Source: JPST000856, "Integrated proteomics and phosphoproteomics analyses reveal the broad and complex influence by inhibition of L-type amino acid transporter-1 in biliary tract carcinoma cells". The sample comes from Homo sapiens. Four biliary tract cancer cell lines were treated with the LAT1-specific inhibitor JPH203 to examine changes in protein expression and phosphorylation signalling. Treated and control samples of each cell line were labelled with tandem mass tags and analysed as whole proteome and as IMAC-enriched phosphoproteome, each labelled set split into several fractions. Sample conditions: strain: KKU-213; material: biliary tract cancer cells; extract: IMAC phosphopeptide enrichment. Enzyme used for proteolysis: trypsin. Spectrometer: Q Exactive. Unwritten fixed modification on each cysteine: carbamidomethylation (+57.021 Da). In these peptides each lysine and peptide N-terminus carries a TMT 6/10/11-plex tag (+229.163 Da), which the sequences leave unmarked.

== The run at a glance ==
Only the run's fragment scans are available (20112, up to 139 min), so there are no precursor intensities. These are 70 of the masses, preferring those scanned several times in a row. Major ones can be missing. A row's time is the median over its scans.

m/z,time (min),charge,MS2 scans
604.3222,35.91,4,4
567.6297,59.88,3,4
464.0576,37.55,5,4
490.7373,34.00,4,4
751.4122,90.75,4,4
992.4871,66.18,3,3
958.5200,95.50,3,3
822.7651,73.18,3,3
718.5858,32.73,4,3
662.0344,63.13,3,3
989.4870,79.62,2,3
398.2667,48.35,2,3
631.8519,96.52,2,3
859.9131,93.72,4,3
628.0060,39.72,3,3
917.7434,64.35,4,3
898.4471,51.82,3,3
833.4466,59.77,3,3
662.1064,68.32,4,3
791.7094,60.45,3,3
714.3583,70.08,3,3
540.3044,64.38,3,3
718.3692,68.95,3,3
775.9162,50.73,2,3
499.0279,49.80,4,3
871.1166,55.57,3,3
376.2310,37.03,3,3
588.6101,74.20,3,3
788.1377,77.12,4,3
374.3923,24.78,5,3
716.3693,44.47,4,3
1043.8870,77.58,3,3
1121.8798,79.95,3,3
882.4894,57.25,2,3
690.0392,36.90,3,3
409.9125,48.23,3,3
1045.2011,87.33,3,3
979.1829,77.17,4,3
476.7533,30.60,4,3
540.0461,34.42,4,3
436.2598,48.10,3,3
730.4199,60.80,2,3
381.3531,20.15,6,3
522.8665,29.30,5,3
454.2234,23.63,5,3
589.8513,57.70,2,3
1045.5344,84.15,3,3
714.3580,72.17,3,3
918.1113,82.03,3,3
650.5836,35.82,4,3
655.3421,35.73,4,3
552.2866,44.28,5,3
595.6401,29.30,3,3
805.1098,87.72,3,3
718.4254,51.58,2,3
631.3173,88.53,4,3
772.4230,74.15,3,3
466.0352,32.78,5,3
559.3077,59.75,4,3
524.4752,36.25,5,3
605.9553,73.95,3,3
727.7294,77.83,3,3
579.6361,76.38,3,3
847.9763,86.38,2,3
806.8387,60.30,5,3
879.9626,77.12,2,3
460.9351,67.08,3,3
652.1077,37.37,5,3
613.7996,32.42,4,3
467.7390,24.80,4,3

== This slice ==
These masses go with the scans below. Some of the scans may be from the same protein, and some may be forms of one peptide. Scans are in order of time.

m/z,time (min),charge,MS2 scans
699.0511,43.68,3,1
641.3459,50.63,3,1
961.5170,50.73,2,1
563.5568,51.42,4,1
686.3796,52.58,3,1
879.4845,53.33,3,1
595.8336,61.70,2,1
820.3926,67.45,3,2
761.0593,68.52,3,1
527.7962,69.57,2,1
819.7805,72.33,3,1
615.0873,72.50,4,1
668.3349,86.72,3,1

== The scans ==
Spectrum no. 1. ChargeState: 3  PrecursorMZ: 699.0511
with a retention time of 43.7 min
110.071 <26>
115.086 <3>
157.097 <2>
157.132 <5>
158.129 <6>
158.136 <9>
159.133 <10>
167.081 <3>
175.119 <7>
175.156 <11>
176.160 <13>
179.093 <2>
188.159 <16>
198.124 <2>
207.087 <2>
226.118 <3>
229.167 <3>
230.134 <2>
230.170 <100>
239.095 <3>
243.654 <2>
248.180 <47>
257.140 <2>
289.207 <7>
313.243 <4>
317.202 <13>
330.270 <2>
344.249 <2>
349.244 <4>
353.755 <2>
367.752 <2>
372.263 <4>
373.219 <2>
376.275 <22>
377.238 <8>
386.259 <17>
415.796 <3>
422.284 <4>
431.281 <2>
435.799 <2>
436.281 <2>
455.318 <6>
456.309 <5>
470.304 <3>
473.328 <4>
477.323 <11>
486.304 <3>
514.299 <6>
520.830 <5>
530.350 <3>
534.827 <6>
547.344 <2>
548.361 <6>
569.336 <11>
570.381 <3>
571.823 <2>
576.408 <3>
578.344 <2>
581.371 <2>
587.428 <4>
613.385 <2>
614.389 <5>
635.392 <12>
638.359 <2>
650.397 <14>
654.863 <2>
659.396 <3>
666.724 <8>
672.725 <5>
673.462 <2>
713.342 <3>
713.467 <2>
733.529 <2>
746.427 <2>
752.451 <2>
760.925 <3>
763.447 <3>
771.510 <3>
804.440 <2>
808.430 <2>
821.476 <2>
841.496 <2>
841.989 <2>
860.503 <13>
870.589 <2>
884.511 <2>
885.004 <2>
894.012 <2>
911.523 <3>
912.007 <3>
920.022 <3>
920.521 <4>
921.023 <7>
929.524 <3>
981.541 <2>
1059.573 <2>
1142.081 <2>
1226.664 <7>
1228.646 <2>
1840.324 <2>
Proposed sequence: SPKPAES[Phospho]PQSATK
ID confidence: firm, 99%
Assigned peaks: whole tag (230.17), a1 (289.21), b1 (317.20), y5-H2O++ (373.22), y1 (376.28), b3++ (386.26), b5++ (470.30), y2 (477.32), y3-H2O (530.35), b6++ (534.83), y3 (548.36), b7-H3PO4++ (569.34), y4 (635.39), y5-NH3 (746.43), int PKPAE (752.45), b11-H3PO4++ (760.93), y5 (763.45), b3 (771.51), y6 (860.50), y7-H3PO4 (929.52), y10-H3PO4 (1226.66)

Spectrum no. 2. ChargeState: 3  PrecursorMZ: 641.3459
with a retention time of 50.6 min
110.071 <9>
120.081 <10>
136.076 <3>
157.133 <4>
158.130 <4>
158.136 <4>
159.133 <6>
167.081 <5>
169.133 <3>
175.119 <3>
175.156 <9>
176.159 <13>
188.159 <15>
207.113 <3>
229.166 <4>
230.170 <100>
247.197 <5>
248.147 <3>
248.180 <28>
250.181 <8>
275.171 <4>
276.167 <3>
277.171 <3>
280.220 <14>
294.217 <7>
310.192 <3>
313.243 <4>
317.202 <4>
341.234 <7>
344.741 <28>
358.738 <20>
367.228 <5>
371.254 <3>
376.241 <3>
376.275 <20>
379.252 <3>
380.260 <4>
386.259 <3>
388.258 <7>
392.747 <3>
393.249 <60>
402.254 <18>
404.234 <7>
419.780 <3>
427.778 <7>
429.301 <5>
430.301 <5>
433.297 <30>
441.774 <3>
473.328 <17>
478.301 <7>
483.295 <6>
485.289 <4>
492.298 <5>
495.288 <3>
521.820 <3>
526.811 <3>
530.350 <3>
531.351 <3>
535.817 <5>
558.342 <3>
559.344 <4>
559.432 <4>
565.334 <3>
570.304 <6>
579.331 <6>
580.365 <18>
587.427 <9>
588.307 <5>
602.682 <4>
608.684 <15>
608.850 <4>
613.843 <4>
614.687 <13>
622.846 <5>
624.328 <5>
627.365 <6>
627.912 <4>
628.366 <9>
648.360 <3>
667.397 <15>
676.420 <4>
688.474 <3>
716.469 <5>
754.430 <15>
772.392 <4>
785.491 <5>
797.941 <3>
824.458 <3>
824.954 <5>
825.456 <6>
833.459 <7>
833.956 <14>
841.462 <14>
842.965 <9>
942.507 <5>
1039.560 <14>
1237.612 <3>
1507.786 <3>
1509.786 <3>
Proposed sequence: KES[Phospho]PTSSSFGK
ID confidence: firm, 99%
Assigned peaks: imm(F) (120.08), whole tag (230.17), b1++ (294.22), b2++ (358.74), y1 (376.28), b3-H3PO4++ (393.25), y2 (433.30), b4-H3PO4++ (441.77), b5-H3PO4++ (492.30), b6-H3PO4++ (535.82), a1 (559.43), b7-H3PO4++ (579.33), y3 (580.37), b1 (587.43), precursor-H3PO4+++ (608.68), b8-H3PO4++ (622.85), y4 (667.40), a2 (688.47), b2 (716.47), y5 (754.43), b3-H3PO4 (785.49), y6 (841.46), y7 (942.51), y8 (1039.56), b7-H2O (1237.61)

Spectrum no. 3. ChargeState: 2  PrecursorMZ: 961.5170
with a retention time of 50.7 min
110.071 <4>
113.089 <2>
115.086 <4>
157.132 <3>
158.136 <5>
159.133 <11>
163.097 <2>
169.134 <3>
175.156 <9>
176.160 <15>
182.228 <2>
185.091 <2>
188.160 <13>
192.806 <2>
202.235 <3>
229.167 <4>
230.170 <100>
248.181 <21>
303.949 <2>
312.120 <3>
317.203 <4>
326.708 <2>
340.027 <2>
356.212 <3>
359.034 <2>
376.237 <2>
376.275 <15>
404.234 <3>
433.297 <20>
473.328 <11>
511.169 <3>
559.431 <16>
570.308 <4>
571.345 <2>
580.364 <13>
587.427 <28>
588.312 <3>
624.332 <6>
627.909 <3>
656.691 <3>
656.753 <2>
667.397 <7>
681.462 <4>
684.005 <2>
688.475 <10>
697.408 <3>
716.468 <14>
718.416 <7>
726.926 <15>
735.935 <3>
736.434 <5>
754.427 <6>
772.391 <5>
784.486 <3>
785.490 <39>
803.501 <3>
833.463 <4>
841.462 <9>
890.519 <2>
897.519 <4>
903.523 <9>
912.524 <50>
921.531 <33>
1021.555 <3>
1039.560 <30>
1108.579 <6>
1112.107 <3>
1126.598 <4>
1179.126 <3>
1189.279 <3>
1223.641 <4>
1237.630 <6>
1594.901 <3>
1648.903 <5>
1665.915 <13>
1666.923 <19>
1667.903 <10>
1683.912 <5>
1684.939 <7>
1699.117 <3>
The same neutral mass as scan 2, at another charge and at about the same time. Shared peaks include that scan's b2, y1, y2, y3, y4, y5, y6 and y8.
Proposed sequence: KES[Phospho]PTSSSFGK
ID confidence: good, 95%
Assigned peaks: whole tag (230.17), y1 (376.28), y2 (433.30), a1 (559.43), y3 (580.36), b1 (587.43), y4 (667.40), a2 (688.48), b2 (716.47), y5 (754.43), b3-H3PO4 (785.49), y6 (841.46), precursor-H3PO4++ (912.52), y8-H2O (1021.56), y8 (1039.56), y9-H3PO4 (1108.58), b7-H2O (1237.63)

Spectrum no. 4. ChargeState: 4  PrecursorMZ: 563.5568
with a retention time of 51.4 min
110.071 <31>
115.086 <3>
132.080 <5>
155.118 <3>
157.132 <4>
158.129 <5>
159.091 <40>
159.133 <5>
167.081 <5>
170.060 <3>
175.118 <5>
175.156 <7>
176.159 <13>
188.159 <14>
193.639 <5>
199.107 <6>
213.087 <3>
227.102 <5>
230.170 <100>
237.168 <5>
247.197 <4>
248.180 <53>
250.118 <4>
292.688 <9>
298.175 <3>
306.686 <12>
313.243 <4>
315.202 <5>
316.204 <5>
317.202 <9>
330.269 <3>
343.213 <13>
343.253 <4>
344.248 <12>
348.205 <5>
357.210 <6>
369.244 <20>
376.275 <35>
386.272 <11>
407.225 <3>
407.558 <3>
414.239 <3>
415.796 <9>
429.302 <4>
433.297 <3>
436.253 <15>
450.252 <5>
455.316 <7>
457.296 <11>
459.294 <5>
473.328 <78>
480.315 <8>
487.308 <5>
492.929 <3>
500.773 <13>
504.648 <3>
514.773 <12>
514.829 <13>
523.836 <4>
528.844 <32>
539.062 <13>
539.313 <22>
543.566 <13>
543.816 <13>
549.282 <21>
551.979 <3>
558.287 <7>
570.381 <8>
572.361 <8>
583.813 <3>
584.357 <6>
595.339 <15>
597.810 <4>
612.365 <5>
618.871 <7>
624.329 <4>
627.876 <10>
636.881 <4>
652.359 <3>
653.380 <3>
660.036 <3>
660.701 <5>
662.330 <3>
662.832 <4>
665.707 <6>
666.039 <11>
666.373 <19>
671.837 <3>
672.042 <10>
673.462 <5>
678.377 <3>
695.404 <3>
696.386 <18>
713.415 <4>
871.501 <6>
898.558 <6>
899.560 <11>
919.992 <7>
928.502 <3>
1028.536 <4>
Proposed sequence: RPETWES[Phospho]PEKPK
ID confidence: firm, 99%
Assigned peaks: imm(W) (159.09), b1++ (193.64), whole tag (230.17), y2++ (237.17), b3-NH3++ (298.18), b3++ (306.69), b4-H2O++ (348.21), b4++ (357.21), y1 (376.28), b1 (386.27), y3++ (415.80), b5++ (450.25), y2-H2O (455.32), y2 (473.33), y4++ (480.32), b6++ (514.77), y5++ (528.84), precursor-H3PO4++++ (539.06), precursor-H3PO4++++ M+1 (539.31), b7-H3PO4++ (549.28), int PEK (584.36), b3-NH3 (595.34), b8-H3PO4++ (597.81), b3 (612.37), y7-H3PO4++ (627.88), b9-H3PO4++ (662.33), b9-H3PO4++ M+1 (662.83), b4-H2O (695.40), b4-NH3 (696.39), b4 (713.42), b6 (1028.54)

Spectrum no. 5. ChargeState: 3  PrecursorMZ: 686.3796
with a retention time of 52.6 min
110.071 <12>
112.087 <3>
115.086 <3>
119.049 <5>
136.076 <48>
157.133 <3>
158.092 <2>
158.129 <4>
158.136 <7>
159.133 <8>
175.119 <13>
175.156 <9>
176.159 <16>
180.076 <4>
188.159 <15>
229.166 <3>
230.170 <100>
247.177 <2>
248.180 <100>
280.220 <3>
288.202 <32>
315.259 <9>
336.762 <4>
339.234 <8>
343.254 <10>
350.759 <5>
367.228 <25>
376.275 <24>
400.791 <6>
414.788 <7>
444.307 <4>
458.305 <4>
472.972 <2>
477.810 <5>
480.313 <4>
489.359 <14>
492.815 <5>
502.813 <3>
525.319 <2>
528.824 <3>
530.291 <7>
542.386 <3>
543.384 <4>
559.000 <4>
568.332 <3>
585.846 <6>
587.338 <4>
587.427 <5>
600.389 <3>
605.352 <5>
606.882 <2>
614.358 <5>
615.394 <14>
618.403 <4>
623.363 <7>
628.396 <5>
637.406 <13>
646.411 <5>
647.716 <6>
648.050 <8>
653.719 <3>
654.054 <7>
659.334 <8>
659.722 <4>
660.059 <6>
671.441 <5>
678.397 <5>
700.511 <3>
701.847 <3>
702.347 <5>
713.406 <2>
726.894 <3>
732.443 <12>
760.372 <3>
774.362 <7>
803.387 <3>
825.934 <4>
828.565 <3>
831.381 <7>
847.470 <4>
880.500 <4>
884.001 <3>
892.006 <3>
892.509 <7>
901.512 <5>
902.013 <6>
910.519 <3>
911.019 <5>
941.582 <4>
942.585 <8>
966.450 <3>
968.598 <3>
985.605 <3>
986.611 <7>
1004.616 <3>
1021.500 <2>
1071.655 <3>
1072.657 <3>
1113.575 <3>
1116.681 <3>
Proposed sequence: IKQSS[Phospho]QDNELK
ID confidence: fair, 80%
Other contenders: IKQS[Phospho]SQDNELK (speculative, 10%)
Assigned peaks (best match): whole tag (230.17), a1 (315.26), b1 (343.25), b2++ (350.76), y1 (376.28), b3++ (414.79), b4++ (458.31), y2 (489.36), b5-H3PO4++ (492.82), y3-H2O (600.39), b7-H3PO4++ (614.36), y3 (618.40), precursor-H3PO4+++ (653.72), precursor-H3PO4+++ M+1 (654.05), b2 (700.51), y4 (732.44), b3 (828.57), y5 (847.47)

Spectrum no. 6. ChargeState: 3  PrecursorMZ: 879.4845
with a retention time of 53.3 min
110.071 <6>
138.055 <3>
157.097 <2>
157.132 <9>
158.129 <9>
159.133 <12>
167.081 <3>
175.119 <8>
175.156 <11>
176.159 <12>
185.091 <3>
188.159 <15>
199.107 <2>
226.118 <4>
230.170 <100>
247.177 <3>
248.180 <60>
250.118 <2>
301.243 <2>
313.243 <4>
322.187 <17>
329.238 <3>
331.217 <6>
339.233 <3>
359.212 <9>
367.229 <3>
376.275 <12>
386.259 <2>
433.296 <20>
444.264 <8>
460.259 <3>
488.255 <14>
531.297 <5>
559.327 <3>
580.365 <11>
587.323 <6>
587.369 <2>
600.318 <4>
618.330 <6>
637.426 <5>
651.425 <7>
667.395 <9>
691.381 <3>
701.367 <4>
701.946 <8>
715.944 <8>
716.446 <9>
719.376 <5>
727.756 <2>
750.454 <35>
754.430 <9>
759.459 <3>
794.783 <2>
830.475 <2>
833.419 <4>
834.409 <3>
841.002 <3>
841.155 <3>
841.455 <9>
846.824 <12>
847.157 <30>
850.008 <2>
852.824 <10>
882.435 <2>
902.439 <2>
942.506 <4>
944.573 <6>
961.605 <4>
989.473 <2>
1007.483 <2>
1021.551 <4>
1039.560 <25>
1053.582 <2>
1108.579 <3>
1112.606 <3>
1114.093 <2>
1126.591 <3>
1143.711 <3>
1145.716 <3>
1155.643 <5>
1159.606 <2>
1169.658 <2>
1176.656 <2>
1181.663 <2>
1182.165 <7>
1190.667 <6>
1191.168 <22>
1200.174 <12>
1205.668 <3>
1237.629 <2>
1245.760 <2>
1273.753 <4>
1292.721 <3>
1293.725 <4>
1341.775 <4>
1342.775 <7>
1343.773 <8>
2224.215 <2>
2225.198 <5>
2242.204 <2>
Relative to scan 3, the neutral mass is about 714.41 Da heavier. The peaks in common include scan 3's y1, y2, y3, y4, y5, y6 and y8.
Proposed sequence: EEVKKES[Phospho]PTSSSFGK
ID confidence: firm, 99%
Assigned peaks: whole tag (230.17), a1 (331.22), b1 (359.21), y1 (376.28), y2 (433.30), a2 (460.26), b2 (488.26), a3 (559.33), y3 (580.37), b3 (587.32), b5++ (651.43), y4 (667.40), b6++ (715.94), b6++ M+1 (716.45), b7-H3PO4++ (750.45), y5 (754.43), y6 (841.46), precursor-H3PO4+++ (846.82), precursor-H3PO4+++ M+1 (847.16), y7 (942.51), b4 (944.57), y8-H2O (1021.55), y8 (1039.56), b13-H3PO4++ (1053.58), y9-H3PO4 (1108.58), y10-H3PO4 (1237.63)

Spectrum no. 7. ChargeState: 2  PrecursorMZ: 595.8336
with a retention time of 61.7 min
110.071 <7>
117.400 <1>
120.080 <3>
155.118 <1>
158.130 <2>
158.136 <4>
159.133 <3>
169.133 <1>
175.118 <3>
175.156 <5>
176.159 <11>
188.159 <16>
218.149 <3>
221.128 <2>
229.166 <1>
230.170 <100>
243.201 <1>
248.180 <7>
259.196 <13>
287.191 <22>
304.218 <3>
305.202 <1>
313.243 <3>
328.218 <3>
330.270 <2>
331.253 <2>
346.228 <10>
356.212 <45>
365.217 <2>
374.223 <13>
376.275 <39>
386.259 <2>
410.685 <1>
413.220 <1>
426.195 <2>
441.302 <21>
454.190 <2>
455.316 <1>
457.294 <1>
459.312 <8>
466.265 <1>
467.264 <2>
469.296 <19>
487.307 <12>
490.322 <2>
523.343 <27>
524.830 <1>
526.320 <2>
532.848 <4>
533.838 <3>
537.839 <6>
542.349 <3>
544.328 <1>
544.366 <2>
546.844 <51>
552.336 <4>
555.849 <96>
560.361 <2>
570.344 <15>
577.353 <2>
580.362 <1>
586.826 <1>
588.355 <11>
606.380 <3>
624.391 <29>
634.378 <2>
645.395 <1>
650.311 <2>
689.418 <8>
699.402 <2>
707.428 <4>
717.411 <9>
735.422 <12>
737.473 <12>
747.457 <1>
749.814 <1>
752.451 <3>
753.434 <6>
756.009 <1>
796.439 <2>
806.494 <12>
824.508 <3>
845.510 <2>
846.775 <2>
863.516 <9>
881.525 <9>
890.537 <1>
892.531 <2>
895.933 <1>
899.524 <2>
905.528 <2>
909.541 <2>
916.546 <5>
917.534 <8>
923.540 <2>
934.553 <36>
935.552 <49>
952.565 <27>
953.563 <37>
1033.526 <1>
Proposed sequence: GS[Phospho]LPPRVR
ID confidence: good, 95%
Assigned peaks: y1 (175.12), whole tag (230.17), a1 (259.20), b1 (287.19), b2-H3PO4 (356.21), a2 (426.20), b2 (454.19), b3-H3PO4 (469.30), precursor-H3PO4++ (546.84), precursor-H2O++ (586.83), y5 (624.39), y6 (737.47), y7-H3PO4 (806.49)

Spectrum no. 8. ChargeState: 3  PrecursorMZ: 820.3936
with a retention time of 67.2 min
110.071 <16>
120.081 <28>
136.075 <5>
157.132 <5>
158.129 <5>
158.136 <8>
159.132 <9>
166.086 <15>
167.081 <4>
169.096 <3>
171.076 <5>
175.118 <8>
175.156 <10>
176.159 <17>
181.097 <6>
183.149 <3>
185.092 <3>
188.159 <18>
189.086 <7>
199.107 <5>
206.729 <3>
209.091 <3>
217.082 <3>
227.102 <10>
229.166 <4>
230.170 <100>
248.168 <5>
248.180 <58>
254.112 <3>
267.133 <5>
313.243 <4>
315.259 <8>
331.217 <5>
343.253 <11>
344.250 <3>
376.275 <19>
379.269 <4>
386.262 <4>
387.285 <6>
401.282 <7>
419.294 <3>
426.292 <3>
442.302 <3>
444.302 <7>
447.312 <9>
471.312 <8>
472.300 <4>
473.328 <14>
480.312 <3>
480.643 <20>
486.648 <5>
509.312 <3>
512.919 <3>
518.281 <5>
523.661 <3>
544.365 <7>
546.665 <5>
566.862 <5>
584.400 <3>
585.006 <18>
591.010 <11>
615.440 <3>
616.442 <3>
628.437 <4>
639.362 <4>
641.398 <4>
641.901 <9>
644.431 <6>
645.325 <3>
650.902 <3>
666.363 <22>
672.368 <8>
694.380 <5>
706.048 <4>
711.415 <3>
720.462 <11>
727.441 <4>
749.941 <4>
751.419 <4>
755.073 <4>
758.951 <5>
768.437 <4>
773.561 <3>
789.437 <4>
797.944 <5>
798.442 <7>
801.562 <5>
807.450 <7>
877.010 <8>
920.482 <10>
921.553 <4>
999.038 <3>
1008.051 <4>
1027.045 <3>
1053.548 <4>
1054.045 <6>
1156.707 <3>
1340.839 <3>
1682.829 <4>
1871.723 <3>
Proposed sequence: LTKPKS[Phospho]DES[Phospho]DEDTF
ID confidence: tentative, 60%
Other contenders: LTKPKS[Phospho]DESDEDT[Phospho]F (speculative, 25%)
Assigned peaks (best match): imm(F) (120.08), y1 (166.09), whole tag (230.17), y2 (267.13), a1 (315.26), b1 (343.25), b3++ (401.28), b2-H2O (426.29), b2 (444.30), b5++ (628.44), b7-H3PO4++ (720.46), a3 (773.56), b3 (801.56)

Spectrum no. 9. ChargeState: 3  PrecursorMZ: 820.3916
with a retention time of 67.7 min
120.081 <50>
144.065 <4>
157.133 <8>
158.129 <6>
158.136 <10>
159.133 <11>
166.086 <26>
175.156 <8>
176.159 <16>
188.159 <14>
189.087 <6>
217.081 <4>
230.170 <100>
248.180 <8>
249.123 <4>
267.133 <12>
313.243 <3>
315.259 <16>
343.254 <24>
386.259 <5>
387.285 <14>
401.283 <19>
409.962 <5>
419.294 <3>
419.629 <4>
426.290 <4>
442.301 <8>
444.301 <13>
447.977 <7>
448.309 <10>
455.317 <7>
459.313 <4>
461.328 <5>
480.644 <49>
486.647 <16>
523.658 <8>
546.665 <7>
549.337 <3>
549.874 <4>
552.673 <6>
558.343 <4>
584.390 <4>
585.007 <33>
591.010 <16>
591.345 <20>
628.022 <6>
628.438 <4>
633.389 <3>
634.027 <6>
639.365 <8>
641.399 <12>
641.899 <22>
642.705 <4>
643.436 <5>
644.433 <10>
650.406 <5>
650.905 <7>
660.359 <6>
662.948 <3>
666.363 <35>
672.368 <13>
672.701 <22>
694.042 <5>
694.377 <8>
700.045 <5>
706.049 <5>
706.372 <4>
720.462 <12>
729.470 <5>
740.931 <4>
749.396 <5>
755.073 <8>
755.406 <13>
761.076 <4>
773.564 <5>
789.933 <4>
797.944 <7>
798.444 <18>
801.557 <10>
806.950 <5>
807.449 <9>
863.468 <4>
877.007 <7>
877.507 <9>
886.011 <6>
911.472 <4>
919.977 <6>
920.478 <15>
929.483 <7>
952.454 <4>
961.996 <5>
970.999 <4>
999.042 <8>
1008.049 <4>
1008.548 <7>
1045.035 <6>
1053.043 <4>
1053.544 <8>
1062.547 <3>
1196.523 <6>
Proposed sequence: LTKPKS[Phospho]DESDEDT[Phospho]F
ID confidence: fair, 70%
Other contenders: LTKPKSDES[Phospho]DEDT[Phospho]F (speculative, 15%); LTKPKS[Phospho]DES[Phospho]DEDTF (speculative, 10%)
Assigned peaks (best match): imm(F) (120.08), y1 (166.09), whole tag (230.17), y2-H3PO4 (249.12), a1 (315.26), b1 (343.25), b3++ (401.28), b2-H2O (426.29), b2 (444.30), b5++ (628.44), b6-H3PO4++ (662.95), b7-H3PO4++ (720.46), a3 (773.56), b3 (801.56), b10-H3PO4++ (886.01), b12-H3PO4++ (1008.05), b12-H3PO4++ M+1 (1008.55)

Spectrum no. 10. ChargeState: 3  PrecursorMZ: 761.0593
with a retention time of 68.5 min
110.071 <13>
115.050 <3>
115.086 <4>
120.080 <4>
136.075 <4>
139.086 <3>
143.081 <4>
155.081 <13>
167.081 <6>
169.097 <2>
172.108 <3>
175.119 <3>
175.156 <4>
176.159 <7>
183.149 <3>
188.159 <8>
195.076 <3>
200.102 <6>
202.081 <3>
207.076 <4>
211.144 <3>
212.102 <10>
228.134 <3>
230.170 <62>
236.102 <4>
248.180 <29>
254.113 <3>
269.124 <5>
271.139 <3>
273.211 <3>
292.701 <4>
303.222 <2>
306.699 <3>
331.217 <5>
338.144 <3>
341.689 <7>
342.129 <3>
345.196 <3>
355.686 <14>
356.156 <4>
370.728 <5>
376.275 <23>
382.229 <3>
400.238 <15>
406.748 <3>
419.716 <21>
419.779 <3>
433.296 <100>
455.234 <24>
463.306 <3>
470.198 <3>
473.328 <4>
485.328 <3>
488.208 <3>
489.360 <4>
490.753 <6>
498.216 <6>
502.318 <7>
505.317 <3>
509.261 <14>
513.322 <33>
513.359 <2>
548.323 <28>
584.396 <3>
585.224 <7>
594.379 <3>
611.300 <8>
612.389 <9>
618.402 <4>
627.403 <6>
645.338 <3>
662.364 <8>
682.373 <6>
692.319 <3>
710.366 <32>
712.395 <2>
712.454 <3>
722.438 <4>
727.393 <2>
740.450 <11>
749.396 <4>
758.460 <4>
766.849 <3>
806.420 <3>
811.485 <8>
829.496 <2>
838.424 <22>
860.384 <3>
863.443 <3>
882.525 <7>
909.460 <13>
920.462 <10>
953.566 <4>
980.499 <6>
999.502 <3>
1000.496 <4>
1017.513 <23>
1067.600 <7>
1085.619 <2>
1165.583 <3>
Proposed sequence: TS[Phospho]IVQAAAGGVPGGGSNN[Deamidated]GK
ID confidence: good, 90%
Assigned peaks: int GG (115.05), int AA-CO (115.09), int AA (143.08), int PG (155.08), int QA-CO (172.11), int QA (200.10), int SN (202.08), int PGG (212.10), int VQ (228.13), whole tag (230.17), int PGGG (269.12), int QAA (271.14), a1 (303.22), b1 (331.22), int PGGGS (356.16), y1 (376.28), b2-H3PO4 (400.24), y2 (433.30), int PGGGSN (470.20), b2 (498.22), y9++ (509.26), b3-H3PO4 (513.32), y3 (548.32), b3 (611.30), b4-H3PO4 (612.39), y4-NH3 (645.34), y4 (662.36), a4 (682.37), b4 (710.37), b5-H3PO4 (740.45), y5 (749.40), y6 (806.42), b6-H3PO4 (811.49), b5 (838.42), y7 (863.44), b7-H3PO4 (882.53), b6 (909.46), y8 (920.46), b8-H3PO4 (953.57), b7 (980.50), y9-H2O (999.50), y9-NH3 (1000.50), y9 (1017.51), b10-H3PO4 (1067.60), b10 (1165.58)

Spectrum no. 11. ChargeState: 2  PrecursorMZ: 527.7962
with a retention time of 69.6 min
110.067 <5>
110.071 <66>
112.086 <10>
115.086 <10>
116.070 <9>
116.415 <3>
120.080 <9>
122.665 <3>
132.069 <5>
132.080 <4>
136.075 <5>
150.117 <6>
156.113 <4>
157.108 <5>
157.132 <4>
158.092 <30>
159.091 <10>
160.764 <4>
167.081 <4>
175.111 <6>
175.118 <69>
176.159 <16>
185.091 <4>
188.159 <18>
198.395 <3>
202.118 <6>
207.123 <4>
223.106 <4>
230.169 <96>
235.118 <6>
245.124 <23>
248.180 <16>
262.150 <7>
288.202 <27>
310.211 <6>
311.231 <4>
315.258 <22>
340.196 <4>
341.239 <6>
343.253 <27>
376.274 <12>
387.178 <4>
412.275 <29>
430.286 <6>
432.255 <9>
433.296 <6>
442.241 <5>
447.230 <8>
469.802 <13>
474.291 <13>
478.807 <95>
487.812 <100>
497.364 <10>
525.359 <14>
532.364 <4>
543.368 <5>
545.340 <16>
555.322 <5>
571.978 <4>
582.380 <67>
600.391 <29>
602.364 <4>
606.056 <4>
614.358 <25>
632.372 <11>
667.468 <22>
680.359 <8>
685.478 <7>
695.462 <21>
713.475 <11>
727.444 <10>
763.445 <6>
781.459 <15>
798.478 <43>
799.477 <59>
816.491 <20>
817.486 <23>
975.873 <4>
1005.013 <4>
Proposed sequence: LS[Phospho]LGLSR
ID confidence: firm, 98%
Assigned peaks: imm(R-NH3) (112.09), y1-H2O (157.11), y1-NH3 (158.09), y1 (175.12), whole tag (230.17), y2-NH3 (245.12), y2 (262.15), a1 (315.26), b1 (343.25), b2-H3PO4 (412.28), y4 (432.26), precursor-H3PO4++ (478.81), b3-H3PO4 (525.36), y5 (545.34), b4-H3PO4 (582.38), y6-H3PO4 (614.36), b4 (680.36), b5-H3PO4 (695.46)

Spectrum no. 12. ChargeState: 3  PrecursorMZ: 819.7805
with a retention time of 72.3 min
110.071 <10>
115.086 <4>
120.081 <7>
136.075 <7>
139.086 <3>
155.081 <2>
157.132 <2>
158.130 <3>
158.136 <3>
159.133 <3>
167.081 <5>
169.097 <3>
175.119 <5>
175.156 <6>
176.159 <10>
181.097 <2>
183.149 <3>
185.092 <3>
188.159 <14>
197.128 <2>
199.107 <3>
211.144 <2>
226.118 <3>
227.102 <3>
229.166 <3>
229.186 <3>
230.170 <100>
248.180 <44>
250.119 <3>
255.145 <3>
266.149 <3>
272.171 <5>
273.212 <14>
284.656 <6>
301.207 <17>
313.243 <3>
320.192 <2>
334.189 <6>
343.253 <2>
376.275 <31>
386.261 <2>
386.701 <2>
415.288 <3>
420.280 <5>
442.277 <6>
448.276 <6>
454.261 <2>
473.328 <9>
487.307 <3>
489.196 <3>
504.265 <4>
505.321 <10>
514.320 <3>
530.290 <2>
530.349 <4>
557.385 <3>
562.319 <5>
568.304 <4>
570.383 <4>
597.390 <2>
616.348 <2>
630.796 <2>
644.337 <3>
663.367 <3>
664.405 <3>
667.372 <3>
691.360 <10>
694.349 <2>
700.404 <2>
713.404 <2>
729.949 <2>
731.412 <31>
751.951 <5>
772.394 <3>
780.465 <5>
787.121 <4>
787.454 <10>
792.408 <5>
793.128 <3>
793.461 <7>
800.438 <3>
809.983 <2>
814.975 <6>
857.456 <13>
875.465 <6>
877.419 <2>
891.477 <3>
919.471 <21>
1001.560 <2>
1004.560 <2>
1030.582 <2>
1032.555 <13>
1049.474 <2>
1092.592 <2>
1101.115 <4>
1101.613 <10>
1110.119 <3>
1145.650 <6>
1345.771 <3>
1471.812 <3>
Proposed sequence: AFGGEEVILKGS[Phospho]PEEK
ID confidence: firm, 99%
Assigned peaks: imm(F) (120.08), whole tag (230.17), a1 (273.21), b1 (301.21), y1 (376.28), a2 (420.28), b2 (448.28), y2-H2O (487.31), y2 (505.32), b4 (562.32), y3-H2O (616.35), a5 (663.37), y8-H3PO4++ (664.41), b5 (691.36), y4-H2O (713.40), y4 (731.41), b10++ (751.95), b11++ (780.47), precursor-H3PO4+++ (787.12), precursor-H3PO4+++ M+1 (787.45), y5-H3PO4 (800.44), b12-H3PO4++ (814.98), y6-H3PO4 (857.46), a7 (891.48), b7 (919.47), a8 (1004.56), b8 (1032.56), b9 (1145.65)

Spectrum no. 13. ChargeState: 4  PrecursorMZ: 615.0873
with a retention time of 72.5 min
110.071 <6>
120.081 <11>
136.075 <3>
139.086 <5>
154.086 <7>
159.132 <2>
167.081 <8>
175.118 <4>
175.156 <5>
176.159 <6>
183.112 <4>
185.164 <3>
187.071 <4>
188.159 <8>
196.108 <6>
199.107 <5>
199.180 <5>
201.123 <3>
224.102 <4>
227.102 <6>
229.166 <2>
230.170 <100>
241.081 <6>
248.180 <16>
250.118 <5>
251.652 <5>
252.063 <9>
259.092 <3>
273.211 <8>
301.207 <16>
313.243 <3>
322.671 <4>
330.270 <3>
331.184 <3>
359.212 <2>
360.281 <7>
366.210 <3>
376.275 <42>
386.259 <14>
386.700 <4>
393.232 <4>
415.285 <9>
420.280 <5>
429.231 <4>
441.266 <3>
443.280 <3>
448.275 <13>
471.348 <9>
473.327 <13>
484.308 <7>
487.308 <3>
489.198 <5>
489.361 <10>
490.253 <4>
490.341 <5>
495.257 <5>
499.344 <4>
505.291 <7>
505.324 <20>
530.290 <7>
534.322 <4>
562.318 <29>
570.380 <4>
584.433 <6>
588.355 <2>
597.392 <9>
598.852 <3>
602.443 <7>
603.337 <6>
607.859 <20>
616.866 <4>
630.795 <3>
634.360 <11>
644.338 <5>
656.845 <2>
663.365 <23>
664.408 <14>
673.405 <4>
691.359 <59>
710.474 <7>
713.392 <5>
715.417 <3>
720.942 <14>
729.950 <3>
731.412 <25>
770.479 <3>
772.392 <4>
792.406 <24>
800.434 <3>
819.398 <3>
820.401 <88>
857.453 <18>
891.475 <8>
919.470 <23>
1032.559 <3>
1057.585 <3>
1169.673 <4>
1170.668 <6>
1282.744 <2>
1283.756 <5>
Same neutral mass as scan 12, in a different charge state and at about the same time. Recurring here: scan 12's b1, b2, b4, b5, b7, b8, y1 and y4.
Proposed sequence: AFGGEEVILKGS[Phospho]PEEK
ID confidence: firm, 99%
Assigned peaks: imm(F) (120.08), int GE (187.07), int PE-CO (199.11), int PE (227.10), whole tag (230.17), int EE-H2O (241.08), int EE (259.09), a1 (273.21), b1 (301.21), y4++ (366.21), y1 (376.28), int KG (415.29), a2 (420.28), y6-H3PO4++ (429.23), b2 (448.28), int LK (471.35), y2-H2O (487.31), b3 (505.29), a4 (534.32), b4 (562.32), int ILK (584.43), y7-H3PO4++ (607.86), y3 (634.36), y7++ (656.85), a5 (663.37), y8-H3PO4++ (664.41), b5 (691.36), y8++ (713.39), y9-H3PO4++ (720.94), y4 (731.41), y10-H3PO4++ (770.48), a6 (792.41), y5-H3PO4 (800.43), b6 (820.40), y6-H3PO4 (857.45), a7 (891.48), b7 (919.47), b8 (1032.56)

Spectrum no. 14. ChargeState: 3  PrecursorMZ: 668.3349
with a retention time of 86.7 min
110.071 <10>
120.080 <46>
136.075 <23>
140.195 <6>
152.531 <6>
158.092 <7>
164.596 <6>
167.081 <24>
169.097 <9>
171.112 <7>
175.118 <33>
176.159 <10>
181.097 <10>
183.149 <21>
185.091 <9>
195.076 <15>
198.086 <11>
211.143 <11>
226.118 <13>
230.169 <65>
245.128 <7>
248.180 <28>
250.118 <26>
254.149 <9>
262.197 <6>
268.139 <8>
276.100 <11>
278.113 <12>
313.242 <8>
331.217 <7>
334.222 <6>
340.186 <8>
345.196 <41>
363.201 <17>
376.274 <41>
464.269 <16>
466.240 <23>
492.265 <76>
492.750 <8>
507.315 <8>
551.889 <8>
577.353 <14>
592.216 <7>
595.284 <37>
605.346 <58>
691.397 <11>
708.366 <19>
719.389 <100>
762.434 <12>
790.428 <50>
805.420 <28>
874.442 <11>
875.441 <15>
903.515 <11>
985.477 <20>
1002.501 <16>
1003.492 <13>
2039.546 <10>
Proposed sequence: DFLNALQS[Phospho]PIEYQR
ID confidence: firm, 99%
Assigned peaks: imm(F) (120.08), imm(Y) (136.08), y1-NH3 (158.09), y1 (175.12), int PI-CO (183.15), int PI (211.14), whole tag (230.17), int PIE (340.19), b1 (345.20), a2 (464.27), y3 (466.24), b2 (492.27), a3 (577.35), y4 (595.28), b3 (605.35), a4 (691.40), y5 (708.37), b4 (719.39), a5 (762.43), b5 (790.43), y6 (805.42), y7-H3PO4 (874.44), b6 (903.52), y8-H3PO4 (1002.50)

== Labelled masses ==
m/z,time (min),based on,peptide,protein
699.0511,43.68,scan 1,SPKPAES[Phospho]PQSATK,ZNF318
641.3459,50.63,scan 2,KES[Phospho]PTSSSFGK,ZNF318
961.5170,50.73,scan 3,KES[Phospho]PTSSSFGK,ZNF318
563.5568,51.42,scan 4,RPETWES[Phospho]PEKPK,ZNF318
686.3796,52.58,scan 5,IKQSS[Phospho]QDNELK (site uncertain),PPIG
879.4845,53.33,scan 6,EEVKKES[Phospho]PTSSSFGK,ZNF318
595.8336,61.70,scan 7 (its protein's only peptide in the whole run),GS[Phospho]LPPRVR,PWWP2A (rests on one peptide)
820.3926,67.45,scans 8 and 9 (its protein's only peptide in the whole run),LTKPKS[Phospho]DESDEDT[Phospho]F (site uncertain),SLC35A5 (rests on one peptide)
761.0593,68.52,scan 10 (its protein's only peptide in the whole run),TS[Phospho]IVQAAAGGVPGGGSNN[Deamidated]GK,PDLIM7 (rests on one peptide)
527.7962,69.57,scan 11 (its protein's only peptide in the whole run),LS[Phospho]LGLSR,PDLIM7 (or a close relative) (rests on one peptide)
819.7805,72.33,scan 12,AFGGEEVILKGS[Phospho]PEEK,ZNF318
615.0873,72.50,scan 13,AFGGEEVILKGS[Phospho]PEEK,ZNF318
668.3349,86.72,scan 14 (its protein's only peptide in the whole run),DFLNALQS[Phospho]PIEYQR,KALRN (or a close relative) (rests on one peptide)

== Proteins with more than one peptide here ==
- Scans 1, 2, 3, 4, 6, 12 and 13: 5 peptides of Zinc finger protein 318 (ZNF318, Q5VUA4). These scans cover residues 1037-1049, 1261-1275, 1409-1424 and 1965-1976 of its 2279 residues.
- Scans 10 and 11: 2 peptides of PDZ and LIM domain protein 7 (PDLIM7, Q9NR12). These scans cover residues 77-83 and 259-278 of its 457 residues. 1 of the peptides could also come from a close relative.